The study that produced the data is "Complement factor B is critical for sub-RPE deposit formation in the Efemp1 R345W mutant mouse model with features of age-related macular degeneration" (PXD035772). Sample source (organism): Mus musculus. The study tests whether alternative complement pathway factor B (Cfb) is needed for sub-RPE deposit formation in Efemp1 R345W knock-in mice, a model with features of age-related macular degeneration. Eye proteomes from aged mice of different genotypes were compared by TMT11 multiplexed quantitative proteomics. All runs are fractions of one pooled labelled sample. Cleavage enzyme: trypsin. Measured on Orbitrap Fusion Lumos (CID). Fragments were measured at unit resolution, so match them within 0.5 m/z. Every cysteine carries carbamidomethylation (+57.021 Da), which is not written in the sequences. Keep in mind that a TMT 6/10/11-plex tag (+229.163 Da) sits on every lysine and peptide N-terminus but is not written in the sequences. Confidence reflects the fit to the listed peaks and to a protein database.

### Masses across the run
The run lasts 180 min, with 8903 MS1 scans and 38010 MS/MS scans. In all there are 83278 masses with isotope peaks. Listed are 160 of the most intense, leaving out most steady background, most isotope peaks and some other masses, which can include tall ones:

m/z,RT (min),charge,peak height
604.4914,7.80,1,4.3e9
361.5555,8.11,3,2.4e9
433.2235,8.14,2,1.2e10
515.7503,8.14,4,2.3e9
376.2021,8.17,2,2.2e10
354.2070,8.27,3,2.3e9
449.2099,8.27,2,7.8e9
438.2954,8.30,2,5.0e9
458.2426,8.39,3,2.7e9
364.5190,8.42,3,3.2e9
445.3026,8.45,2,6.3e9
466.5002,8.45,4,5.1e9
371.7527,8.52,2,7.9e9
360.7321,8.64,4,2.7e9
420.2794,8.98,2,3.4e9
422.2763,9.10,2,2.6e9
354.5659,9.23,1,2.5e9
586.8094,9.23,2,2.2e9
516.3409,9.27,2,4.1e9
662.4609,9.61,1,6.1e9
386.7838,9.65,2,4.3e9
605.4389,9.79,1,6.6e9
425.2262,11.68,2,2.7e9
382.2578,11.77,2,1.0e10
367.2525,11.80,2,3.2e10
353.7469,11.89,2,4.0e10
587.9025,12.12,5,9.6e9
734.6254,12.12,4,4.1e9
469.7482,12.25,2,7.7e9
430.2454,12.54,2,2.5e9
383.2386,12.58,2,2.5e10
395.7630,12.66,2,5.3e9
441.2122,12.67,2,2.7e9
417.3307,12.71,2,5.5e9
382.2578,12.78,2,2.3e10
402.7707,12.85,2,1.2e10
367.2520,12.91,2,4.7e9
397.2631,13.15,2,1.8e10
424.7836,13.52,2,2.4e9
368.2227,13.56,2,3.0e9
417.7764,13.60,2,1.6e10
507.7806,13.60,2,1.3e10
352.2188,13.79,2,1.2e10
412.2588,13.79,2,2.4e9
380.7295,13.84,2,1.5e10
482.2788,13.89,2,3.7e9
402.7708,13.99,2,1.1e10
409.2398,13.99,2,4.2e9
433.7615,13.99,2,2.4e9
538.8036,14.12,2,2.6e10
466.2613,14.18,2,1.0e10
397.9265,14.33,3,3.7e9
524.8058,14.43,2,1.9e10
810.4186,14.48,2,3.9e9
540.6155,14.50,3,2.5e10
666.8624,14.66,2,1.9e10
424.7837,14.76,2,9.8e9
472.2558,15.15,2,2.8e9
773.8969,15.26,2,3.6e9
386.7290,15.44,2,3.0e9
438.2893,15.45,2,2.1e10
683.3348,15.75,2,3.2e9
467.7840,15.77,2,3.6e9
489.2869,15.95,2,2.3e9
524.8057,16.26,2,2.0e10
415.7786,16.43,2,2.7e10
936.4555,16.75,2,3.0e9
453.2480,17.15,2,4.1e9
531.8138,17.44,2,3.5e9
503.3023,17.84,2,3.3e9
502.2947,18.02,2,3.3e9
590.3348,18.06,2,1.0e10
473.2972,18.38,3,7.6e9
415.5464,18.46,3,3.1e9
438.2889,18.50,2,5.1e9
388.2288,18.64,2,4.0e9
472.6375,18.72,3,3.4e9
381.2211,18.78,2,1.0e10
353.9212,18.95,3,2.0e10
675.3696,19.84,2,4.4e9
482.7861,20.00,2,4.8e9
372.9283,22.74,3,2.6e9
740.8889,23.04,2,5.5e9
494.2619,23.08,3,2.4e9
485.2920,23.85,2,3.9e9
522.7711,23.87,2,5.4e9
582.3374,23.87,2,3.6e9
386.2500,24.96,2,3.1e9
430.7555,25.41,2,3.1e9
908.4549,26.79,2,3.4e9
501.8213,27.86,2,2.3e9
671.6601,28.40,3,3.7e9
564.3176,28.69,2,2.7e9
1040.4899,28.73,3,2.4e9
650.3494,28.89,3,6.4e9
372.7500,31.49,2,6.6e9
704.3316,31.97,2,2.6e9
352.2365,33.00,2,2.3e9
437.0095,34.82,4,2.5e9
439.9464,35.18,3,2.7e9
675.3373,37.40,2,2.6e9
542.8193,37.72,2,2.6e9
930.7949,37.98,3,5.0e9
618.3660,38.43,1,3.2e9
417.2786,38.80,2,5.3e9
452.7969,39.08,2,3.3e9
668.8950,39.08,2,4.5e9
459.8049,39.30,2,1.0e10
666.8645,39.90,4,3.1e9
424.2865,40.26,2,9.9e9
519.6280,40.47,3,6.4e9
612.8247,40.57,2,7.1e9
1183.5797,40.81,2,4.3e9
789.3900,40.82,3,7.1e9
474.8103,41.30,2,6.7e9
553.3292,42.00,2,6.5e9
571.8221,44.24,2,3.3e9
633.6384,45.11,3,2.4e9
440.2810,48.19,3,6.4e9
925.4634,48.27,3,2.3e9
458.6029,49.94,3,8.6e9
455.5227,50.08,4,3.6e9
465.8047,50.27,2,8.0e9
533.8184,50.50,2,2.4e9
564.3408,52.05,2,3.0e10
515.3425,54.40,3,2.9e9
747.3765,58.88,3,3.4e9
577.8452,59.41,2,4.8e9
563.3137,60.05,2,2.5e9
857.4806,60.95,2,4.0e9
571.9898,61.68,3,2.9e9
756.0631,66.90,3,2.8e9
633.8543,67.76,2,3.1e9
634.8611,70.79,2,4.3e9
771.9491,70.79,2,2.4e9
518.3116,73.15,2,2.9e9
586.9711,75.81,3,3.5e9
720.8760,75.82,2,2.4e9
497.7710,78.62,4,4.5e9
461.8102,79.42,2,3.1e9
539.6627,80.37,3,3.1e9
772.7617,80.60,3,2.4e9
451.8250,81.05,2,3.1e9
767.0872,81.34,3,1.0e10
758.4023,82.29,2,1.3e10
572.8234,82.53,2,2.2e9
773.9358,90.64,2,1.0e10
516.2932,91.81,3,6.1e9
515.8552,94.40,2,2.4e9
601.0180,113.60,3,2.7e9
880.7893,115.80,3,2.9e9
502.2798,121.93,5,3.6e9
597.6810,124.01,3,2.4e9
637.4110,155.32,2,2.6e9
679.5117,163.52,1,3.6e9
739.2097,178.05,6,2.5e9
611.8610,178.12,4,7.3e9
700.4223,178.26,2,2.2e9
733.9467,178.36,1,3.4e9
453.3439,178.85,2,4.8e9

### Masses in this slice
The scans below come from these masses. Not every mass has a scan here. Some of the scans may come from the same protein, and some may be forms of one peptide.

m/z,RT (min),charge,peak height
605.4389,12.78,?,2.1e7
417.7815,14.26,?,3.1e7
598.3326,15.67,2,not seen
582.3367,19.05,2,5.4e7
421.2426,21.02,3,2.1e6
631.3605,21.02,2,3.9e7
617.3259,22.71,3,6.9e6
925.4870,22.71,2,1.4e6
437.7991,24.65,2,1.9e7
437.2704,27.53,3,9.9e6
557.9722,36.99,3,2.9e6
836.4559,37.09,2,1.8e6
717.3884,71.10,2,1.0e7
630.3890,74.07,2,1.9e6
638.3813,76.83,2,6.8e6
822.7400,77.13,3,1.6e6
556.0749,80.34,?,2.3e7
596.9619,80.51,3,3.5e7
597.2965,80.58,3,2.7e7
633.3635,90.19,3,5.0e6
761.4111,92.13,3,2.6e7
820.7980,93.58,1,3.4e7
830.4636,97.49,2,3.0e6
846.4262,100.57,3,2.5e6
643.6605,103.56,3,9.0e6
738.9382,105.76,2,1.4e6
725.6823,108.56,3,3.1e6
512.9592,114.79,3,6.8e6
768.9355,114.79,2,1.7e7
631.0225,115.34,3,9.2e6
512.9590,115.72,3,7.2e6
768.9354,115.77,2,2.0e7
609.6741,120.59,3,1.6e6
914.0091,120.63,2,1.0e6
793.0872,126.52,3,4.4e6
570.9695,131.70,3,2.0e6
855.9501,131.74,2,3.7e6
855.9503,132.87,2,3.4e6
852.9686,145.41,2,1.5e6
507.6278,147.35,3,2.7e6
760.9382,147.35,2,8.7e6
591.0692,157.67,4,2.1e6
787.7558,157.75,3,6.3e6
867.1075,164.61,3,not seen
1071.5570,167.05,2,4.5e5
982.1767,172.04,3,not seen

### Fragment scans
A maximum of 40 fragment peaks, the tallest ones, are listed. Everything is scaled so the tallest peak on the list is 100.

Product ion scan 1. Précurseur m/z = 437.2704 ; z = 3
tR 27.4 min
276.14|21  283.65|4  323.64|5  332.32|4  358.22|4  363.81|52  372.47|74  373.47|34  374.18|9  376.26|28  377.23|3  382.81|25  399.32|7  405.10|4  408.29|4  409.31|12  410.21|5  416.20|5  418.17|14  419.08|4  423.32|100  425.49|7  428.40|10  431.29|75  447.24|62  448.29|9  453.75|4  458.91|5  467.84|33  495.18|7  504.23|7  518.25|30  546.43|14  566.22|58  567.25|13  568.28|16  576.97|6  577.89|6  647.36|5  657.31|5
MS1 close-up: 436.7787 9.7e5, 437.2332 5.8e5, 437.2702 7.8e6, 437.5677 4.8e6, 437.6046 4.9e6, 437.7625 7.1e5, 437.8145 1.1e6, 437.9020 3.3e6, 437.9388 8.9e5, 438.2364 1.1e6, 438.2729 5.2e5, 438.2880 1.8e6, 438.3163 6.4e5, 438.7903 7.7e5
Fragment annotation:
mz,ion
376.26,y1+
447.24,y2+
546.43,y3+
647.36,y4+
372.47,y5++
408.29,y6++
495.18,b3+
566.22,b4+
283.65,b4++
332.32,b5++
382.81,b6++
467.84,b8++
358.22,y1-H2O+
423.32,b7-H2O++
374.18,b6-H2O++ or b6-NH3++
431.29,precursor-H2O+++
377.23,y1+ iso1
448.29,y2+ iso1
567.25,b4+ iso1
Sequences that fit:
* HGAAPTVAK [secure]
From: Aldehyde dehydrogenase family 16 member A1 (Aldh16a1, Q571I9)

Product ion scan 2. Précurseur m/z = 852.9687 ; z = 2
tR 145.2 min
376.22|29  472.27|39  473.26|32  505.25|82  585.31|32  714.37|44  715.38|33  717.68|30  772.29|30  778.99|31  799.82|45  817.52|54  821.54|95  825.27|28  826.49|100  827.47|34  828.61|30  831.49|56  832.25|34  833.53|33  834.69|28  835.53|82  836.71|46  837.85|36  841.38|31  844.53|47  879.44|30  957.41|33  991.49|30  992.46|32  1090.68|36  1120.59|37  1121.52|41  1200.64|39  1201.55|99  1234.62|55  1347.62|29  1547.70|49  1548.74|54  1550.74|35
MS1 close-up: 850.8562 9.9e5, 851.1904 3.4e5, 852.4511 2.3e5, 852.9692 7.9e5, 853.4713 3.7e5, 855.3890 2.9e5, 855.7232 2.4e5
Fragment annotation:
mz,ion
376.22,y1+
505.25,y2+
991.49,y6+
1120.59,y7+
472.27,b2+
585.31,b3+
714.37,b4+
1200.64,b8+
Sequences that fit:
* EILELEEDEK [secure]
From: Protein prune homolog 2 (Prune2, Q52KR3)

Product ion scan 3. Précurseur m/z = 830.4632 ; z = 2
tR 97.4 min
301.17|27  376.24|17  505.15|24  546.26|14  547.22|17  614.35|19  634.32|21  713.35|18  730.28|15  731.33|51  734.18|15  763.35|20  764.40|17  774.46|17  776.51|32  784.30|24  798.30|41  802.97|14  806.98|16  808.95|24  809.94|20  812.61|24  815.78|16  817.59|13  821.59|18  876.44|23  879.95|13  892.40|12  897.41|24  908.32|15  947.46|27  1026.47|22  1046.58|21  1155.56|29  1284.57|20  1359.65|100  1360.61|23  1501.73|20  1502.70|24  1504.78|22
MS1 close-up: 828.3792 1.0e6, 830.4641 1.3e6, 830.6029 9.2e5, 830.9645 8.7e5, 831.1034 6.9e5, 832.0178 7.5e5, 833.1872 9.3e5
Fragment annotation:
mz,ion
376.24,y1+
505.15,y2+
634.32,y3+
763.35,y4+
876.44,y5+
947.46,y6+
1046.58,y7+
1359.65,y10+
301.17,b1+
614.35,b4+
713.35,b5+
784.30,b6+
897.41,b7+
1026.47,b8+
1155.56,b9+
1284.57,b10+
821.59,precursor-H2O++
1360.61,y10+ iso1
Sequences that fit:
* APSEVAIEEEK [secure]
From: Deoxynucleotidyltransferase terminal-interacting protein 2 (Dnttip2, Q8R2M2)

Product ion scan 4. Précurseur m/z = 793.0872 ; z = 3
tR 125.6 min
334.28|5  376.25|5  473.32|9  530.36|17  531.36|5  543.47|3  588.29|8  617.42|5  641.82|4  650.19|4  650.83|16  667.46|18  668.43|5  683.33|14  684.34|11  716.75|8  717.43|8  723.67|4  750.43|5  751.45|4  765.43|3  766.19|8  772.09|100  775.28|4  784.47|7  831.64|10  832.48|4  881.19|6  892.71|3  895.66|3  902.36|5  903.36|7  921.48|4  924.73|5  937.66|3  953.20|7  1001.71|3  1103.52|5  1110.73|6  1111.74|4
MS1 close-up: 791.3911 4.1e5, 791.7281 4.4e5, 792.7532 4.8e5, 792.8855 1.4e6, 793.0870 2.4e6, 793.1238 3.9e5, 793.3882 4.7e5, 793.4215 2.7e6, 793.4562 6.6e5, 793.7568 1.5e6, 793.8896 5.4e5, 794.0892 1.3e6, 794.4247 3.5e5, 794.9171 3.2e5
Fragment annotation:
mz,ion
376.25,y1+
473.32,y2+
530.36,y3+
667.46,y4+
334.28,y4++
895.66,y14++
588.29,b4+
903.36,b7+
1001.71,b17++
784.47,b6-H2O+
683.33,b5-H2O+ or y17+++
531.36,y3+ iso1
668.43,y4+ iso1
Sequences that fit:
* TGAEP[Oxidation]TTSEFTVLMHGPK [favoured]
* TGAEPTTSEFTVLM[Oxidation]HGPK [outside chance]
The peaks do not settle the modification site.
From: Isoform 2 of Sarcalumenin (Srl, Q7TQ48-1) (or a close relative)

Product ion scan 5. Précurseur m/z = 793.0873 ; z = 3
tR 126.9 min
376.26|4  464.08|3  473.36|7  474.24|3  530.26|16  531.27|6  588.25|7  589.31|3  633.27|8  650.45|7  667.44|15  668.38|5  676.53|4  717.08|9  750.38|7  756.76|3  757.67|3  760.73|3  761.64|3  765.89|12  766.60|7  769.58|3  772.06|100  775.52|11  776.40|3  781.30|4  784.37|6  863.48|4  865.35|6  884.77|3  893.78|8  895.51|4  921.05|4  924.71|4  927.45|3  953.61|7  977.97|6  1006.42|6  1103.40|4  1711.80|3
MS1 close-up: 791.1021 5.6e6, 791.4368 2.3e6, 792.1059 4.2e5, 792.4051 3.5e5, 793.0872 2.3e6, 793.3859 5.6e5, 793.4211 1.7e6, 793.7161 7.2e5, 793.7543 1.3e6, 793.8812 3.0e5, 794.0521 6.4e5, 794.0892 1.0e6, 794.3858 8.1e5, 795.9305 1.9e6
Fragment annotation:
mz,ion
376.26,y1+
473.36,y2+
530.26,y3+
667.44,y4+
927.45,y6+
895.51,y14++
588.25,b4+
1103.40,b9+
676.53,b11++
924.71,b15++
650.45,y4-NH3+
717.08,b12-H2O++
474.24,y2+ iso1
531.27,y3+ iso1
589.31,b4+ iso1
668.38,y4+ iso1
Sequences that fit:
* TGAEPTTSEFTVLM[Oxidation]HGPK [probable]
From: Isoform 2 of Sarcalumenin (Srl, Q7TQ48-1) (or a close relative)

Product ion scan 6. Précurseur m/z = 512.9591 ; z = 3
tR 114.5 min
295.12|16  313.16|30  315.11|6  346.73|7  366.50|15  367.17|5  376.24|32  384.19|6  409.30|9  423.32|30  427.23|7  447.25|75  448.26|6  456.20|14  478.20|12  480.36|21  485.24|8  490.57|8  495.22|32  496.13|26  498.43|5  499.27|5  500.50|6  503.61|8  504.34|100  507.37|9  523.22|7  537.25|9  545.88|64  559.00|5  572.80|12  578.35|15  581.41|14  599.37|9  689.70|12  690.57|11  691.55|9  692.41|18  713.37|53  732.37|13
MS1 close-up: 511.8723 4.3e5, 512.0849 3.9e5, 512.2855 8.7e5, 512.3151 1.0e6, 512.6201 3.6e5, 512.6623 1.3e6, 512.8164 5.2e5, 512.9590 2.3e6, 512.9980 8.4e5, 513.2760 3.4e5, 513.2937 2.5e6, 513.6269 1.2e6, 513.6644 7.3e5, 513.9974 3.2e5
Fragment annotation:
mz,ion
376.24,y1+
447.25,y2+
578.35,y3+
692.41,y4+
346.73,y4++
732.37,b4+
423.32,b5++
480.36,b6++
545.88,b7++
581.41,b8++
448.26,y2+ iso1
Sequences that fit:
* NLM[Oxidation]QLNMAK [secure]
From: Keratocan (Kera, O35367)

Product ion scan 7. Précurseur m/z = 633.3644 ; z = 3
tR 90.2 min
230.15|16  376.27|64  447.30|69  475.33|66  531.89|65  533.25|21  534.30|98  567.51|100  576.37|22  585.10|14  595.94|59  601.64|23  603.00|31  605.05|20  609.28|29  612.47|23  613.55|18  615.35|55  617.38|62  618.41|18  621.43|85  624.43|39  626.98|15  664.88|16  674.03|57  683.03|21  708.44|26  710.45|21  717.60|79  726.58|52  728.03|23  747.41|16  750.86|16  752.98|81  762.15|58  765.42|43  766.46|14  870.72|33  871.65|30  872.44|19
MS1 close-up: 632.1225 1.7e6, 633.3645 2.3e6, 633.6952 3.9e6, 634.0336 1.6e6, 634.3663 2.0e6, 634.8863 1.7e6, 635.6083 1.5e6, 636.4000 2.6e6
Fragment annotation:
mz,ion
376.27,y1+
447.30,y2+
534.30,y3+
621.43,y4+
708.44,y5+
531.89,b8++
595.94,b10++
683.03,b12++
726.58,b13++
762.15,b14++
674.03,b12-H2O++
475.33,y8++ or b7++
567.51,y10++ or b9++
747.41,b5-H2O+ or y6-H2O+
765.42,y6+ or b5+
Sequences that fit:
* HDPSVIAIAGSSSAK [secure]
From: Nuclear pore complex protein Nup160 (Nup160, Q9Z0W3)

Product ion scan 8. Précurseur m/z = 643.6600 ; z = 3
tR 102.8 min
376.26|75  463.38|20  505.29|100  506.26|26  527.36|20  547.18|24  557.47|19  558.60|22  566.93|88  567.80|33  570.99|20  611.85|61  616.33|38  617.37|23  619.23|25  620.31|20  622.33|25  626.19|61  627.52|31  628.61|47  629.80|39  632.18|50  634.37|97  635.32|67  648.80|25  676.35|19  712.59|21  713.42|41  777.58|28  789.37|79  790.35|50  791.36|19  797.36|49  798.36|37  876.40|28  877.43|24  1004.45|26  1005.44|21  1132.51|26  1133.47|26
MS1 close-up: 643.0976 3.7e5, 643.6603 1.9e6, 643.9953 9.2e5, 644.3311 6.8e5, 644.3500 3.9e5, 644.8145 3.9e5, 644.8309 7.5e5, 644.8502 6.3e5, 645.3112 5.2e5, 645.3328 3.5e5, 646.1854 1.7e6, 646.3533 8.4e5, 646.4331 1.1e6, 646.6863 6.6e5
Fragment annotation:
mz,ion
376.26,y1+
505.29,y2+
634.37,y3+
797.36,y4+
463.38,y5++
527.36,y6++
570.99,y7++
627.52,y8++
619.23,b3+
676.35,b4+
789.37,b5+
876.40,b6+
1004.45,b7+
1132.51,b8+
566.93,b8++
648.80,b9++
777.58,b11++ or y11-NH3++
506.26,y2+ iso1
790.35,b5+ iso1
Sequences that fit:
* EMEGLSQQYEEK [secure]
From: Myosin-11 (Myh11, O08638)

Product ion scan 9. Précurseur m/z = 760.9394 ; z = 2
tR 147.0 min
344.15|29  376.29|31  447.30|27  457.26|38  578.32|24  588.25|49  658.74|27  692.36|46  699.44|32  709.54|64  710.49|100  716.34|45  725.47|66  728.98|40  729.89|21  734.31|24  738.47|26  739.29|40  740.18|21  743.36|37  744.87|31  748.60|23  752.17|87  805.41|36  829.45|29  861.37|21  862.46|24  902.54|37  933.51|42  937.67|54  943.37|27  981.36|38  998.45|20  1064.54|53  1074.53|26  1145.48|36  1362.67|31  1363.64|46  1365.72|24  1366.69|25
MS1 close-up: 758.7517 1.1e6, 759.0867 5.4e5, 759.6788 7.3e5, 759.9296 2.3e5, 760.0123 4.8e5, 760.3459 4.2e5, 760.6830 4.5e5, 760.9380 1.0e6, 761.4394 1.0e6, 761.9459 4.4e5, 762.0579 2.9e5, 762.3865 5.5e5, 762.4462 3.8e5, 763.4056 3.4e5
Against scan 6, this peptide measures about 15.99 Da lighter. Recurring here: scan 6's y1+, y2+, y3+ and y4+. Shifted by that mass: scan 6's b4+ to 716.34.
Fragment annotation:
mz,ion
376.29,y1+
447.30,y2+
578.32,y3+
692.36,y4+
805.41,y5+
933.51,y6+
1064.54,y7+
344.15,b1+
457.26,b2+
588.25,b3+
716.34,b4+
829.45,b5+
943.37,b6+
1074.53,b7+
1145.48,b8+
752.17,precursor-H2O++
Sequences that fit:
* NLMQLNMAK [secure]
From: Keratocan (Kera, O35367)

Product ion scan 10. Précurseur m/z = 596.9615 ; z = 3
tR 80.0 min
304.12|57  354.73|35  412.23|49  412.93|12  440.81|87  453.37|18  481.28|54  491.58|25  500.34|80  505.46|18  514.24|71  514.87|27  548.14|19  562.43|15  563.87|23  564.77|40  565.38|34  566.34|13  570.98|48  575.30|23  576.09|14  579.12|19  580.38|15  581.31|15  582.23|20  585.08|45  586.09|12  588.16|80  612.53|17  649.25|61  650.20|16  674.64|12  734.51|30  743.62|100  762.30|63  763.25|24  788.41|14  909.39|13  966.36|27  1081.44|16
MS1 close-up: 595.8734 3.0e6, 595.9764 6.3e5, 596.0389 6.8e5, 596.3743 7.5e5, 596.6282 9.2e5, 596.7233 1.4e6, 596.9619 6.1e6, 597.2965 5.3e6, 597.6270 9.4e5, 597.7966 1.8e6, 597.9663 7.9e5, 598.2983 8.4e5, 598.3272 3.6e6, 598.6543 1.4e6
Fragment annotation:
mz,ion
304.12,y2+
548.14,y4+
649.25,y5+
762.30,y6+
909.39,y7+
966.36,y8+
1081.44,y9+
481.28,b3+
354.73,b5++
412.23,b6++
440.81,b7++
514.24,b8++
570.98,b9++
743.62,b12++
734.51,b12-H2O++
650.20,y5+ iso1
763.25,y6+ iso1
Sequences that fit:
* GGHINDGFLTEDER [secure]
From: Collectrin (Cltrn, Q9ESG4)

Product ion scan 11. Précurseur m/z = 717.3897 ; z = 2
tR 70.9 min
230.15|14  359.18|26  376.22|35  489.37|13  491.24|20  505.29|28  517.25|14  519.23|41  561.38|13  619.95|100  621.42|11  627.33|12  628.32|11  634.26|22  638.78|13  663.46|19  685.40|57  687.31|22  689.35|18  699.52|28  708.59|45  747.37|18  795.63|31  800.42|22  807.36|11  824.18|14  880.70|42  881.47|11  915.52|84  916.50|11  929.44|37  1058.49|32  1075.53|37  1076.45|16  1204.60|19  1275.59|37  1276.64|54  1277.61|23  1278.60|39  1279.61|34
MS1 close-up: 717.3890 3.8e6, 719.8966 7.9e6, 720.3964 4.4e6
Fragment annotation:
mz,ion
376.22,y1+
505.29,y2+
634.26,y3+
747.37,y4+
915.52,y6+
1075.53,y7+
359.18,b1+
519.23,b2+
687.31,b4+
800.42,b5+
929.44,b6+
1058.49,b7+
491.24,a2+
708.59,precursor-H2O++
916.50,y6+ iso1
1076.45,y7+ iso1
Sequences that fit:
* ECPALEEK [secure]
From: Thrombospondin type-1 domain-containing protein 7A (Thsd7a, Q69ZU6)

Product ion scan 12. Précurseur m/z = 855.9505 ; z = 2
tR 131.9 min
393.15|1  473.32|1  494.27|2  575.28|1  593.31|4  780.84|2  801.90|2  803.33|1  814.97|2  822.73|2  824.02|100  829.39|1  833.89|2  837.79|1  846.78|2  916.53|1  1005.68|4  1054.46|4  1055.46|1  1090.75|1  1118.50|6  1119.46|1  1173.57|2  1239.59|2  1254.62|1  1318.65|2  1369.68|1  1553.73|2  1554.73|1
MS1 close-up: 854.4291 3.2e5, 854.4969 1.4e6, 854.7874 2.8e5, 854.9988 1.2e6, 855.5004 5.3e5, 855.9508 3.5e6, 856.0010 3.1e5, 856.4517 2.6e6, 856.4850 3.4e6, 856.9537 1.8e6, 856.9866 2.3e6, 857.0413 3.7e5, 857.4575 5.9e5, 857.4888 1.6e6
Fragment annotation:
mz,ion
1118.50,y9+
1318.65,y11+
393.15,b1+
494.27,b2+
593.31,b3+
916.53,b6+
575.28,b3-H2O+
1119.46,y9+ iso1
Sequences that fit:
* YTVPLIQEM[Oxidation]ESR [probable]
From: Protein NipSnap homolog 2 (Nipsnap2, O55126)

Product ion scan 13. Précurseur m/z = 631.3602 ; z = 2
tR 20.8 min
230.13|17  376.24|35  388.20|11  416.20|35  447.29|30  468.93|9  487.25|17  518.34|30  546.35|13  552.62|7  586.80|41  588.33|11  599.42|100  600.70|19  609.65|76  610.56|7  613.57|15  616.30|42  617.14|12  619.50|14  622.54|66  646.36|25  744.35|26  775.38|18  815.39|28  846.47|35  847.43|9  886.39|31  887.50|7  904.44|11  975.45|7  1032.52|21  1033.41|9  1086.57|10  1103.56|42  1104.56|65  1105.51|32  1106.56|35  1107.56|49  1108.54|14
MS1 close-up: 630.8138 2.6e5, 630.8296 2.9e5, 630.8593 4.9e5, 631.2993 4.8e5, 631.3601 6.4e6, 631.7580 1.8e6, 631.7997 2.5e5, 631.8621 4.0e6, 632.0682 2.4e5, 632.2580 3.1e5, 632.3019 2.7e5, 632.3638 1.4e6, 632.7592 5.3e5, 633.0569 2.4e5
Fragment annotation:
mz,ion
376.24,y1+
447.29,y2+
518.34,y3+
646.36,y4+
775.38,y5+
846.47,y6+
975.45,y7+
416.20,b2+
487.25,b3+
616.30,b4+
744.35,b5+
815.39,b6+
886.39,b7+
388.20,a2+
588.33,a4+
622.54,precursor-H2O++
617.14,b4+ iso1
847.43,y6+ iso1
887.50,b7+ iso1
Sequences that fit:
* GEAEQAAK [secure]
From: Interleukin-1 receptor accessory protein (Il1rap, Q61730)

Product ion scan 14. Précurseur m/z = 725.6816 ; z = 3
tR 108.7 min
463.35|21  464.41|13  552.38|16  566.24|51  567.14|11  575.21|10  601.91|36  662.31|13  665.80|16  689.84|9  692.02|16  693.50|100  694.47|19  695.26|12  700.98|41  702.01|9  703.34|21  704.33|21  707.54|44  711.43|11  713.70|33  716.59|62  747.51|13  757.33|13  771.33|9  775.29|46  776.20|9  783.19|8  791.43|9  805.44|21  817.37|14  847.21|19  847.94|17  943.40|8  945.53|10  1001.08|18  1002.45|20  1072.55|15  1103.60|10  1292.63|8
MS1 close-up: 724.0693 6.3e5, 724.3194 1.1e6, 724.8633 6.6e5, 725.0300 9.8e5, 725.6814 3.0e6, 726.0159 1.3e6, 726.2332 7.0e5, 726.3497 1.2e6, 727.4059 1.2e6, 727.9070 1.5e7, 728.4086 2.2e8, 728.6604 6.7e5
Fragment annotation:
mz,ion
566.24,y4+
703.34,y5+
817.37,y6+
945.53,y7+
1002.45,y8+
1103.60,y9+
552.38,y9++
700.98,y12++
575.21,b3+
662.31,b4+
775.29,b5+
943.40,b7+
1072.55,b8+
805.44,b13++
1001.08,b16++
692.02,y12-H2O++
757.33,y13++ or b5-H2O+
567.14,y4+ iso1
776.20,b5+ iso1
Sequences that fit:
* DDDSLPAETGQNHPFFR [secure]
From: E3 ubiquitin-protein ligase UBR5 (Ubr5, Q80TP3)

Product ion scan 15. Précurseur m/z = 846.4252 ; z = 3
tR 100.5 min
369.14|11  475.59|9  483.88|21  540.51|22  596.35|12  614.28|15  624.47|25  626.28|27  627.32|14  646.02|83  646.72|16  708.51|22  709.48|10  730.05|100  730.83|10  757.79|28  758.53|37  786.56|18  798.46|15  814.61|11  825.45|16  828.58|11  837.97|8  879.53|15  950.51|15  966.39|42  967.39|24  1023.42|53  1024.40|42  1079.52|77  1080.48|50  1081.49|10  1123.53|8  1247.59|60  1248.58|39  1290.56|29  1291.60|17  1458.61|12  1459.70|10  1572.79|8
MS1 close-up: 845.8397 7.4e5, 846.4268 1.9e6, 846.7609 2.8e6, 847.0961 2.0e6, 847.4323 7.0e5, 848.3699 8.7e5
Fragment annotation:
mz,ion
369.14,y3+
626.28,y5+
798.46,y7+
966.39,y9+
483.88,y9++
1023.42,y10+
1290.56,y13+
646.02,y13++
1458.61,y15+
730.05,y15++
614.28,b4+
879.53,b7+
950.51,b8+
1079.52,b9+
1247.59,b11+
624.47,b11++
708.51,b13++
757.79,b14++
786.56,b15++
596.35,b4-H2O+
627.32,y5+ iso1
967.39,y9+ iso1
1024.40,y10+ iso1
1080.48,b9+ iso1
1248.58,b11+ iso1
1291.60,y13+ iso1
1459.70,y15+ iso1
Sequences that fit:
* APESPPAAEPAPAVGPAGDPCPPR [probable]
From: Polymerase (RNA) II (DNA directed) polypeptide M (Polr2m, A0A3B2WBC6)

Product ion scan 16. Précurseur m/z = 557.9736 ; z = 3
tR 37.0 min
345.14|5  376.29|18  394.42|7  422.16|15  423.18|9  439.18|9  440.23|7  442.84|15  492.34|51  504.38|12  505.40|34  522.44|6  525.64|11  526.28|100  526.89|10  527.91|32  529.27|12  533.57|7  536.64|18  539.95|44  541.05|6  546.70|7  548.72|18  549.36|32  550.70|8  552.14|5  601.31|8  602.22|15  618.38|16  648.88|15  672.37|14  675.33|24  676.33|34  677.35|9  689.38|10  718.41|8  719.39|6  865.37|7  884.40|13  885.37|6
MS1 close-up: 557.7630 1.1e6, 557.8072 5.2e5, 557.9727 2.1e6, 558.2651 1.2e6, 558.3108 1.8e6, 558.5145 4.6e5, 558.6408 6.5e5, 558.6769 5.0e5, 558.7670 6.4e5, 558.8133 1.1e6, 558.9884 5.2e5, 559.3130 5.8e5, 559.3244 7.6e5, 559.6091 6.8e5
Fragment annotation:
mz,ion
376.29,y1+
504.38,y2+
618.38,y3+
689.38,y4+
345.14,y4++
602.22,b3+
884.40,b6+
442.84,b6++
492.34,b7++
527.91,b8++
601.31,y3-NH3+
672.37,y4-NH3+
648.88,b10++ or y10-H2O++
552.14,precursor-H2O+++
885.37,b6+ iso1
Sequences that fit:
* QDEPGQVANQK [secure]
From: AT-rich interactive domain-containing protein 2 (Arid2, E9Q7E2)

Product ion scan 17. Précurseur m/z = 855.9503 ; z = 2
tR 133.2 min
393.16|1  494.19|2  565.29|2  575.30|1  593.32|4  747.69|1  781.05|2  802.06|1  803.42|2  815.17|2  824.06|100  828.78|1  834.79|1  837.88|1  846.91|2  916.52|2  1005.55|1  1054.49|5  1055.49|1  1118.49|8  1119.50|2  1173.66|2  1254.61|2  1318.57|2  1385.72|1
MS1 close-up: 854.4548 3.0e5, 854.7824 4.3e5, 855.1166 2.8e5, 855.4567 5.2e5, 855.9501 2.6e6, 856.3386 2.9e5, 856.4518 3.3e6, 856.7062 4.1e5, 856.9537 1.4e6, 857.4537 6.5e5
Same precursor as scan 12. The peaks in common include scan 12's b1+, b2+, b3+, b6+, y9+ and y11+.
Fragment annotation:
mz,ion
1118.49,y9+
1318.57,y11+
393.16,b1+
494.19,b2+
593.32,b3+
803.42,b5+
916.52,b6+
575.30,b3-H2O+
565.29,a3+
1119.50,y9+ iso1
Sequences that fit:
* YTVPLIQEM[Oxidation]ESR [probable]
From: Protein NipSnap homolog 2 (Nipsnap2, O55126)

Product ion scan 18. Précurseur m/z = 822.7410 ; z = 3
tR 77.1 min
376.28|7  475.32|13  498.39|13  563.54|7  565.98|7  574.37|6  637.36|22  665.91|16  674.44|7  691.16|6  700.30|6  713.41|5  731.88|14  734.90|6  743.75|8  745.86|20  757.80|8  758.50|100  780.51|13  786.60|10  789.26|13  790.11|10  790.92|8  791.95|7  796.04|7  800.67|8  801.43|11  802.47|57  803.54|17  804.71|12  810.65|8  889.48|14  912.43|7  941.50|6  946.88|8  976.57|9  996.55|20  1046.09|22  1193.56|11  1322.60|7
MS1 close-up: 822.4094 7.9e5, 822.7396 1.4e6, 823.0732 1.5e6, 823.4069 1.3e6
Fragment annotation:
mz,ion
376.28,y1+
475.32,y2+
574.37,y3+
802.47,y5+
889.48,y6+
976.57,y7+
1193.56,y9+
1322.60,y10+
941.50,y15++
713.41,b4+
912.43,b6+
637.36,b9++
665.91,b10++
745.86,b11++
789.26,b12++
946.88,b15++
996.55,b16++
1046.09,b17++
498.39,b7-H2O++
780.51,b12-H2O++
803.54,y5+ iso1
Sequences that fit:
* AM[Oxidation]HQAQTMEGCSSPMVVK [probable]
From: CUGBP Elav-like family member 1 (Celf1, P28659)

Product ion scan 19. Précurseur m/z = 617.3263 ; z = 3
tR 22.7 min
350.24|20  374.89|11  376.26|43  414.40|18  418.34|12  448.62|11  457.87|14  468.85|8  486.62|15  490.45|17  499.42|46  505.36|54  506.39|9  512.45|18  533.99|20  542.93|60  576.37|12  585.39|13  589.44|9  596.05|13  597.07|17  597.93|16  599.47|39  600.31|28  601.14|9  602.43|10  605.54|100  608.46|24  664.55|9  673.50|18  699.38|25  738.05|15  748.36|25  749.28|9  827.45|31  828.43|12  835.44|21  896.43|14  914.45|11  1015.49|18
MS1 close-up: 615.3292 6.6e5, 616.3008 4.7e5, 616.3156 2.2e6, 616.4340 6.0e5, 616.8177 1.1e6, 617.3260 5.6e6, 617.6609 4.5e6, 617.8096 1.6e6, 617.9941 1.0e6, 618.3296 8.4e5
Fragment annotation:
mz,ion
376.26,y1+
505.36,y2+
748.36,y4+
374.89,y4++
835.44,y5+
418.34,y5++
468.85,y6++
512.45,y7++
576.37,y8++
699.38,b4+
827.45,b5+
914.45,b6+
457.87,b6++
1015.49,b7+
673.50,b10++
896.43,b6-H2O+
499.42,b7-H2O++
542.93,b8-H2O++
664.55,b10-H2O++
738.05,b11++ or y11-H2O++
506.39,y2+ iso1
749.28,y4+ iso1
828.43,b5+ iso1
Sequences that fit:
* QQNVQSTSQDEK [secure]
From: WASH complex subunit 4 (Washc4, Q3UMB9)

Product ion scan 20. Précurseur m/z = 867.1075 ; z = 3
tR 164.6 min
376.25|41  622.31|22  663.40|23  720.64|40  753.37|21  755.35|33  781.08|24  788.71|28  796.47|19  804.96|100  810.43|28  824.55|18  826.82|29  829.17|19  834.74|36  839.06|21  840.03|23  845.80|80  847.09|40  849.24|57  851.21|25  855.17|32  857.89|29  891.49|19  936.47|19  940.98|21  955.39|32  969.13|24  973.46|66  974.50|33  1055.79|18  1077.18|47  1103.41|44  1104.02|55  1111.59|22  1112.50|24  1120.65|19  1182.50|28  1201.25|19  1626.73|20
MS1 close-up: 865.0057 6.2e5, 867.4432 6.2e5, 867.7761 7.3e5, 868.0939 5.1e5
Fragment annotation:
mz,ion
376.25,y1+
663.40,y4+
810.43,y5+
973.46,y6+
826.82,y13++
855.17,y14++
936.47,y15++
891.49,b6+
1111.59,b8+
1182.50,b9+
720.64,b12++
1626.73,b14+
969.13,b16++
1077.18,b18++
1112.50,b19++
755.35,b13-H2O++
804.96,b14-H2O++
1103.41,b19-H2O++
974.50,y6+ iso1
Sequences that fit:
* IVDNGYGYASNGSVYFDTAK [probable]
From: Cysteine--tRNA ligase, cytoplasmic (Cars1, Q9ER72)

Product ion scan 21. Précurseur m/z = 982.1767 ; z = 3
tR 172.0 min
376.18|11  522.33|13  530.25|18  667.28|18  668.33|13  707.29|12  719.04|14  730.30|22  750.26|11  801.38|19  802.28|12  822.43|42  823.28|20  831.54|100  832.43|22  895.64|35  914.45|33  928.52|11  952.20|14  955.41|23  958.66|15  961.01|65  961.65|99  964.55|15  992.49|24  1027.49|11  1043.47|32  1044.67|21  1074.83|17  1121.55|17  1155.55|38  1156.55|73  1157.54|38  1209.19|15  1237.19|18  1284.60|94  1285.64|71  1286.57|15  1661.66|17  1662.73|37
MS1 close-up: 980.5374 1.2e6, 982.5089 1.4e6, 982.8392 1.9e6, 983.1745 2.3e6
Fragment annotation:
mz,ion
376.18,y1+
707.29,y4+
822.43,y5+
992.49,y7+
1121.55,y8+
730.30,b5+
801.38,b6+
914.45,b7+
1043.47,b8+
522.33,b8++
1156.55,b9+
1284.60,b10+
802.28,b6+ iso1
823.28,y5+ iso1
1044.67,b8+ iso1
1285.64,b10+ iso1
Sequences that fit:
* TQDGVALEIQPLNSQEGLDSEDK [probable]
From: Plasma membrane calcium-transporting ATPase 4 (Atp2b4, Q6Q477)

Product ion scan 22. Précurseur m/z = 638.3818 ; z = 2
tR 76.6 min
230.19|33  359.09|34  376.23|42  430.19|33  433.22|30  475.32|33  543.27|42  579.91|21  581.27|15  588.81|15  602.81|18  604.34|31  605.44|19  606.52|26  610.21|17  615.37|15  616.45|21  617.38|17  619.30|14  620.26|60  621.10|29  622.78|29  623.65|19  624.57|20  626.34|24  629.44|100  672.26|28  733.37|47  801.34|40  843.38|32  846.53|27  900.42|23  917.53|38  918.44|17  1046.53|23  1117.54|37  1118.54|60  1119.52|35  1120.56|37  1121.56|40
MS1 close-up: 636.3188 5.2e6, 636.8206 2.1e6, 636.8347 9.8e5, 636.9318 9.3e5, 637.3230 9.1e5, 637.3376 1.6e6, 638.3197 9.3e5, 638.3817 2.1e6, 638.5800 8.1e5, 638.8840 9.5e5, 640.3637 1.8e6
Fragment annotation:
mz,ion
376.23,y1+
475.32,y2+
604.34,y3+
733.37,y4+
846.53,y5+
917.53,y6+
359.09,b1+
430.19,b2+
543.27,b3+
672.26,b4+
801.34,b5+
900.42,b6+
629.44,precursor-H2O++
918.44,y6+ iso1
Sequences that fit:
* EAIEEVK [secure]
From: Glyoxylate reductase/hydroxypyruvate reductase (Grhpr, Q91Z53) (or a close relative)

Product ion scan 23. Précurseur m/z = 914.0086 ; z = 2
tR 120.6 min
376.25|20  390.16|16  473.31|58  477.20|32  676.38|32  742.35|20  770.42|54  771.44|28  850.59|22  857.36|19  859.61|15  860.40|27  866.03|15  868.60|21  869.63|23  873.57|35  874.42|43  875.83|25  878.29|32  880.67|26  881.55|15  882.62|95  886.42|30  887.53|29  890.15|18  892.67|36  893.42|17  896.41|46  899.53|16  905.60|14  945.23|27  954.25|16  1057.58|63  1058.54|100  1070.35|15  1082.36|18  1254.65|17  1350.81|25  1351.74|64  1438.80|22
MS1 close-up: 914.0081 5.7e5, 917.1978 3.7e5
Fragment annotation:
mz,ion
376.25,y1+
873.57,y6+
1057.58,y8+
1350.81,y11+
676.38,y11++
390.16,b1+
477.20,b2+
770.42,b5+
742.35,a5+
771.44,b5+ iso1
Sequences that fit:
* CSPPVPSPLASEK [probable]
From: Ubiquitin carboxyl-terminal hydrolase 10 (Usp10, P52479)

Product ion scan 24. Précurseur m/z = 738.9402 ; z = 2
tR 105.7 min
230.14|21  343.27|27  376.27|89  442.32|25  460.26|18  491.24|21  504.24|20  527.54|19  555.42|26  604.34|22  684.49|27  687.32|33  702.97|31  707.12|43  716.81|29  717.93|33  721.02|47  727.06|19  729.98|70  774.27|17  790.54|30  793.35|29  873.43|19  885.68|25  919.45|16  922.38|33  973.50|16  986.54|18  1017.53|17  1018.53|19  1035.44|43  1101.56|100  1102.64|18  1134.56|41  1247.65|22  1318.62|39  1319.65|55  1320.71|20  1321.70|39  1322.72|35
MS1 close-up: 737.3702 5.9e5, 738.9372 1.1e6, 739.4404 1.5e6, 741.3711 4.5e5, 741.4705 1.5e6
Fragment annotation:
mz,ion
376.27,y1+
491.24,y2+
604.34,y3+
790.54,y5+
919.45,y6+
460.26,y6++
1018.53,y7+
687.32,b4+
774.27,b5+
873.43,b6+
986.54,b7+
1101.56,b8+
343.27,y4-H2O++
442.32,b2-NH3+
729.98,precursor-H2O++
1102.64,b8+ iso1
Sequences that fit:
* TQVQ[Deamidated]SVIDK [uncertain]
* TQ[Deamidated]VQSVIDK [uncertain]
The peaks do not settle the modification site.
From: Apolipoprotein A-I (Apoa1, Q00623)

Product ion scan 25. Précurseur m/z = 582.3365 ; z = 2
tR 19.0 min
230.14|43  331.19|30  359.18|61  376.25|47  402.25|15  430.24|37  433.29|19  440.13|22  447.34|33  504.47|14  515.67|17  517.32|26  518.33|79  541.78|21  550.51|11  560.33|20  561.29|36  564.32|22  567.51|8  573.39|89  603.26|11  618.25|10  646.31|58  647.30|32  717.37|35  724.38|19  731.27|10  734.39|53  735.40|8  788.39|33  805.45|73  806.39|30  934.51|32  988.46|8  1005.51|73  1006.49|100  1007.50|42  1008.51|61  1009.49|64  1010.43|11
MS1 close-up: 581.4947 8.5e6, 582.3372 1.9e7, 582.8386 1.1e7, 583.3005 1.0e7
Fragment annotation:
mz,ion
376.25,y1+
447.34,y2+
518.33,y3+
734.39,y5+
805.45,y6+
359.18,b1+
430.24,b2+
517.32,b3+
646.31,b4+
717.37,b5+
788.39,b6+
331.19,a1+
402.25,a2+
573.39,precursor-H2O++
735.40,y5+ iso1
806.39,y6+ iso1
Sequences that fit:
* EASEAAK [secure]
From: Protein prune homolog 2 (Prune2, Q52KR3)

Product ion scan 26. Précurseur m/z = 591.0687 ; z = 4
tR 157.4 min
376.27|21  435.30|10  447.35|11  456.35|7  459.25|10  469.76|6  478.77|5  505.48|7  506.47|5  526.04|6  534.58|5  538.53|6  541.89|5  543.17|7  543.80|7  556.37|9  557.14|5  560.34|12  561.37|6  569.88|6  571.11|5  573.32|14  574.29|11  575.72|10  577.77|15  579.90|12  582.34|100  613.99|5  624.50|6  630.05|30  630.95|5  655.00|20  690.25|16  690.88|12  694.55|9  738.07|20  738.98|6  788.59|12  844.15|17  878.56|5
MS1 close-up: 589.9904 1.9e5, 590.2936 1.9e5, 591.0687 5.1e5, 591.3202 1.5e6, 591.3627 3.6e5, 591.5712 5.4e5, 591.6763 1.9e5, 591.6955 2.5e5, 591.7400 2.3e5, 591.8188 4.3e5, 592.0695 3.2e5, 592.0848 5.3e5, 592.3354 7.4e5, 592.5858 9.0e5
Fragment annotation:
mz,ion
376.27,y1+
556.37,y8++
630.05,y9++
694.55,y10++
738.07,y11++
788.59,y12++
459.25,b3+
Sequences that fit:
* TGAEPTTSEFTVLMHGPK [secure]
From: Isoform 2 of Sarcalumenin (Srl, Q7TQ48-1) (or a close relative)

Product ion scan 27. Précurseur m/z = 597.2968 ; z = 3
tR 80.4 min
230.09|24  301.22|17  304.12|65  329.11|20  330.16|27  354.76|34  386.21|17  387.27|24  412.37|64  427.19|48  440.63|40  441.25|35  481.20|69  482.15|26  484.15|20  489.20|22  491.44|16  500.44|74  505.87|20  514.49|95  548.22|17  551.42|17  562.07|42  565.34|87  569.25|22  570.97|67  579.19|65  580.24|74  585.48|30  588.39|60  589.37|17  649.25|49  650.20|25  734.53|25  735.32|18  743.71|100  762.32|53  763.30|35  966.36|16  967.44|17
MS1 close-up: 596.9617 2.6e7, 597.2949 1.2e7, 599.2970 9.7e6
Fragment annotation:
mz,ion
304.12,y2+
548.22,y4+
649.25,y5+
762.32,y6+
966.36,y8+
484.15,y8++
481.20,b3+
354.76,b5++
412.37,b6++
440.63,b7++
514.49,b8++
570.97,b9++
743.71,b12++
734.53,b12-H2O++
482.15,b3+ iso1
650.20,y5+ iso1
Sequences that fit:
* GGHINDGFLTEDER as its M+1 isotope [secure]
From: Collectrin (Cltrn, Q9ESG4)

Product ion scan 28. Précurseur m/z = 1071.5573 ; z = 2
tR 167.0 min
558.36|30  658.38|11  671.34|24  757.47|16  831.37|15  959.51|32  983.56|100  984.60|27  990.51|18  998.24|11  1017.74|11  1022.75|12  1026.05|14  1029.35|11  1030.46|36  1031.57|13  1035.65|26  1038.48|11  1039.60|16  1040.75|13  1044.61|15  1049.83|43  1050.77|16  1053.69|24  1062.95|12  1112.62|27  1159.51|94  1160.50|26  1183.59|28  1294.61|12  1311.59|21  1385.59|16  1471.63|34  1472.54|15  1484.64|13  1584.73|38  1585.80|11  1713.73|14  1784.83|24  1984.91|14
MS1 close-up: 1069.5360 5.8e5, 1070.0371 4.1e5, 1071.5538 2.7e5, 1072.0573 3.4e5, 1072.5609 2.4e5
Fragment annotation:
mz,ion
658.38,y6+
757.47,y7+
983.56,y9+
1112.62,y10+
1183.59,y11+
1311.59,y12+
1471.63,y13+
1584.73,y14+
1713.73,y15+
1784.83,y16+
558.36,b3+
671.34,b4+
831.37,b5+
959.51,b6+
1030.46,b7+
1159.51,b8+
1385.59,b10+
1484.64,b11+
1294.61,y12-NH3+
984.60,y9+ iso1
1031.57,b7+ iso1
1160.50,b8+ iso1
1472.54,y13+ iso1
1585.80,y14+ iso1
Sequences that fit:
* QAELCQAEPEVVAELAR [secure]
From: Protein Wnt-6 (Wnt6, P22727)

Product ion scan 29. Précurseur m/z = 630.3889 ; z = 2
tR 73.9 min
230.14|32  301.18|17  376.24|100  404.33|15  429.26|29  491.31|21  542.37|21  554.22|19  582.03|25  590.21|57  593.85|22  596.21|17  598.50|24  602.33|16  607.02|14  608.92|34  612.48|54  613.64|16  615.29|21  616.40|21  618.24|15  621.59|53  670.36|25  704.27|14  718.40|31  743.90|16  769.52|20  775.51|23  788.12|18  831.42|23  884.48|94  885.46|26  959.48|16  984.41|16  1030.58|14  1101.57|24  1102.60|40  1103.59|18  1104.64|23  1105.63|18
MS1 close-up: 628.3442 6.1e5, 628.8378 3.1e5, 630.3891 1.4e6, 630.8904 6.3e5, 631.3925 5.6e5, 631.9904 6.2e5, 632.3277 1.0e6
Fragment annotation:
mz,ion
376.24,y1+
491.31,y2+
590.21,y3+
718.40,y4+
831.42,y5+
959.48,y6+
301.18,b1+
429.26,b2+
542.37,b3+
670.36,b4+
769.52,b5+
884.48,b6+
621.59,precursor-H2O++
885.46,b6+ iso1
Sequences that fit:
* AQLQVDK [secure]
From: DNA polymerase kappa (Polk, Q9QUG2)

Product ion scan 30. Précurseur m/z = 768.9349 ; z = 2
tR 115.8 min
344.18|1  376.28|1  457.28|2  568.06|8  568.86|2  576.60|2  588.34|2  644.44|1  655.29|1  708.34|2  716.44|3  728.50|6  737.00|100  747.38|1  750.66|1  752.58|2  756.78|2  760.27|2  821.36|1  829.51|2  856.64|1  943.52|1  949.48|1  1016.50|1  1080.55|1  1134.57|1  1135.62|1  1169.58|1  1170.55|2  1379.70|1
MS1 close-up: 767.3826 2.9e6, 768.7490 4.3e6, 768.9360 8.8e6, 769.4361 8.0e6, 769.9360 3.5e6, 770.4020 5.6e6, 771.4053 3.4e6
Compared with scan 9, this peptide measures about 15.99 Da heavier. Recurring here: that scan's b3+, b4+, b5+, b6+ and y1+.
Fragment annotation:
mz,ion
376.28,y1+
588.34,b3+
716.44,b4+
829.51,b5+
943.52,b6+
Sequences that fit:
* NLMQLNM[Oxidation]AK [probable]
From: Keratocan (Kera, O35367)

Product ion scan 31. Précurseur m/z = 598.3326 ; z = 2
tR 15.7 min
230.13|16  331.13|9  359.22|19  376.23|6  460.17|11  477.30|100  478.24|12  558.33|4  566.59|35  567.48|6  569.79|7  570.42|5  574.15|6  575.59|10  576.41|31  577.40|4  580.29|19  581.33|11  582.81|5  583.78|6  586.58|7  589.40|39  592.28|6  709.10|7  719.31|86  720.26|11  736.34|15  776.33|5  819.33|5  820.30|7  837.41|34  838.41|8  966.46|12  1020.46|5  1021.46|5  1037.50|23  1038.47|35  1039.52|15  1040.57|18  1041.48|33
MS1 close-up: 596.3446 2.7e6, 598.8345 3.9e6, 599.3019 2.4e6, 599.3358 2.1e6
Fragment annotation:
mz,ion
376.23,y1+
477.30,y2+
592.28,y3+
736.34,y5+
837.41,y6+
359.22,b1+
460.17,b2+
719.31,b5+
819.33,y6-H2O+
331.13,a1+ or y4-H2O++
589.40,precursor-H2O++
478.24,y2+ iso1
720.26,b5+ iso1
838.41,y6+ iso1
Sequences that fit:
* ETGSDTK [favoured]
From: Smoothelin-like protein 1 (Smtnl1, Q99LM3), if the peptide is right

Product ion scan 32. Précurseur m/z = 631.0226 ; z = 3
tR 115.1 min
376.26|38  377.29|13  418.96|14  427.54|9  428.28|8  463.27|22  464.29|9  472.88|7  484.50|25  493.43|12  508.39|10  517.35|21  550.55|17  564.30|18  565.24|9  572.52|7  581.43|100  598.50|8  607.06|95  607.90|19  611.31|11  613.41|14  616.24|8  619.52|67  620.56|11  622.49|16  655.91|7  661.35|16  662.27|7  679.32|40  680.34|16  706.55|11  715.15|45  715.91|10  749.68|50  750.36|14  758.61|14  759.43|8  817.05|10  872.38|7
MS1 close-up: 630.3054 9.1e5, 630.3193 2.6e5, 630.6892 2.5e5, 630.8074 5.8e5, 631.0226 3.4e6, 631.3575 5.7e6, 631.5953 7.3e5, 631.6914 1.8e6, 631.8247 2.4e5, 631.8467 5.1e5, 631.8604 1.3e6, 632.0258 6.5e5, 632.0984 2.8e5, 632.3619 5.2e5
Fragment annotation:
mz,ion
376.26,y1+
463.27,y2+
564.30,y3+
679.32,y4+
611.31,b4+
872.38,b7+
493.43,b8++
550.55,b9++
607.06,b10++
715.15,b12++
758.61,b13++
661.35,y4-H2O+
377.29,y1+ iso1
565.24,y3+ iso1
Sequences that fit:
* GPQVSSSLNLDTSK [probable]
From: AHNAK nucleoprotein (Ahnak, E9Q616)

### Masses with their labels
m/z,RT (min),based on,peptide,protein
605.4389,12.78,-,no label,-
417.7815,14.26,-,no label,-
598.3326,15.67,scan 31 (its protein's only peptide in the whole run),ETGSDTK (uncertain),"Smtnl1, if the peptide is right (rests on one peptide)"
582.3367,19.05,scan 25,EASEAAK,Prune2
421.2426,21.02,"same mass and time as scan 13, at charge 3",GEAEQAAK,Il1rap
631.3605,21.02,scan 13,GEAEQAAK,Il1rap
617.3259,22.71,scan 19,QQNVQSTSQDEK,Washc4
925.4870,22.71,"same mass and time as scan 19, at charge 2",QQNVQSTSQDEK,Washc4
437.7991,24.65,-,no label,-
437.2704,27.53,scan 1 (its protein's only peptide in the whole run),HGAAPTVAK,Aldh16a1 (rests on one peptide)
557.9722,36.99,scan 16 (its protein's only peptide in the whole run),QDEPGQVANQK,Arid2 (rests on one peptide)
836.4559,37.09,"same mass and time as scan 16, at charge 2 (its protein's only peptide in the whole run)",QDEPGQVANQK,Arid2 (rests on one peptide)
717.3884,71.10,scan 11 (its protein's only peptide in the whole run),ECPALEEK,Thsd7a (rests on one peptide)
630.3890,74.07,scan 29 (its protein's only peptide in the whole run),AQLQVDK,Polk (rests on one peptide)
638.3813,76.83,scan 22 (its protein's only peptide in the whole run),EAIEEVK,Grhpr (or a close relative) (rests on one peptide)
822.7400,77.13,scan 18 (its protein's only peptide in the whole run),AM[Oxidation]HQAQTMEGCSSPMVVK,Celf1 (rests on one peptide)
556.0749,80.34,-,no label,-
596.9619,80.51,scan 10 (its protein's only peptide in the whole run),GGHINDGFLTEDER,Cltrn (rests on one peptide)
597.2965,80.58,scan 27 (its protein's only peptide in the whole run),GGHINDGFLTEDER as its M+1 isotope,Cltrn (rests on one peptide)
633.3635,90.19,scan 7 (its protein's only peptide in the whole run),HDPSVIAIAGSSSAK,Nup160 (rests on one peptide)
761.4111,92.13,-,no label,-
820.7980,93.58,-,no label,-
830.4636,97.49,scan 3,APSEVAIEEEK,Dnttip2
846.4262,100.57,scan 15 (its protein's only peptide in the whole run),APESPPAAEPAPAVGPAGDPCPPR,Polr2m (rests on one peptide)
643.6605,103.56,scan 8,EMEGLSQQYEEK,Myh11
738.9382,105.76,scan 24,TQVQ[Deamidated]SVIDK (site uncertain),Apoa1
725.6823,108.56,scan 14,DDDSLPAETGQNHPFFR,Ubr5
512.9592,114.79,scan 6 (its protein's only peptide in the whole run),NLM[Oxidation]QLNMAK,Kera (rests on one peptide)
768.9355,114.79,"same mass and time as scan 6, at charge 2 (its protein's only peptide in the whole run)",NLM[Oxidation]QLNMAK,Kera (rests on one peptide)
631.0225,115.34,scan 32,GPQVSSSLNLDTSK,Ahnak
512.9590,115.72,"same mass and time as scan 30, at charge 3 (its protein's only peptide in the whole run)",NLMQLNM[Oxidation]AK,Kera (rests on one peptide)
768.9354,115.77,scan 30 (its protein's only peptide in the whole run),NLMQLNM[Oxidation]AK,Kera (rests on one peptide)
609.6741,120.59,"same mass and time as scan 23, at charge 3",CSPPVPSPLASEK,Usp10
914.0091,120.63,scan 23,CSPPVPSPLASEK,Usp10
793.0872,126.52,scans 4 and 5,TGAEPTTSEFTVLM[Oxidation]HGPK,Srl (or a close relative)
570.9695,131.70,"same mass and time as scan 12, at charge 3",YTVPLIQEM[Oxidation]ESR,Nipsnap2
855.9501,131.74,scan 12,YTVPLIQEM[Oxidation]ESR,Nipsnap2
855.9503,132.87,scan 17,YTVPLIQEM[Oxidation]ESR,Nipsnap2
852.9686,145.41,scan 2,EILELEEDEK,Prune2
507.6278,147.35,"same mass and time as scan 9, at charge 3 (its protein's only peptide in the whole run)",NLMQLNMAK,Kera (rests on one peptide)
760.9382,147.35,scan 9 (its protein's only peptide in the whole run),NLMQLNMAK,Kera (rests on one peptide)
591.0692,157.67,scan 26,TGAEPTTSEFTVLMHGPK,Srl (or a close relative)
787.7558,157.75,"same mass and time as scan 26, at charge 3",TGAEPTTSEFTVLMHGPK,Srl (or a close relative)
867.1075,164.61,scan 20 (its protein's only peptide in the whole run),IVDNGYGYASNGSVYFDTAK,Cars1 (rests on one peptide)
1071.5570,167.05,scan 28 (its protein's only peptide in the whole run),QAELCQAEPEVVAELAR,Wnt6 (rests on one peptide)
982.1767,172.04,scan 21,TQDGVALEIQPLNSQEGLDSEDK,Atp2b4

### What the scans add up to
- Scans 2 and 25: 2 peptides of Protein prune homolog 2 (Prune2, Q52KR3). These scans cover residues 2489-2498 and 3053-3059 of its 3084 residues.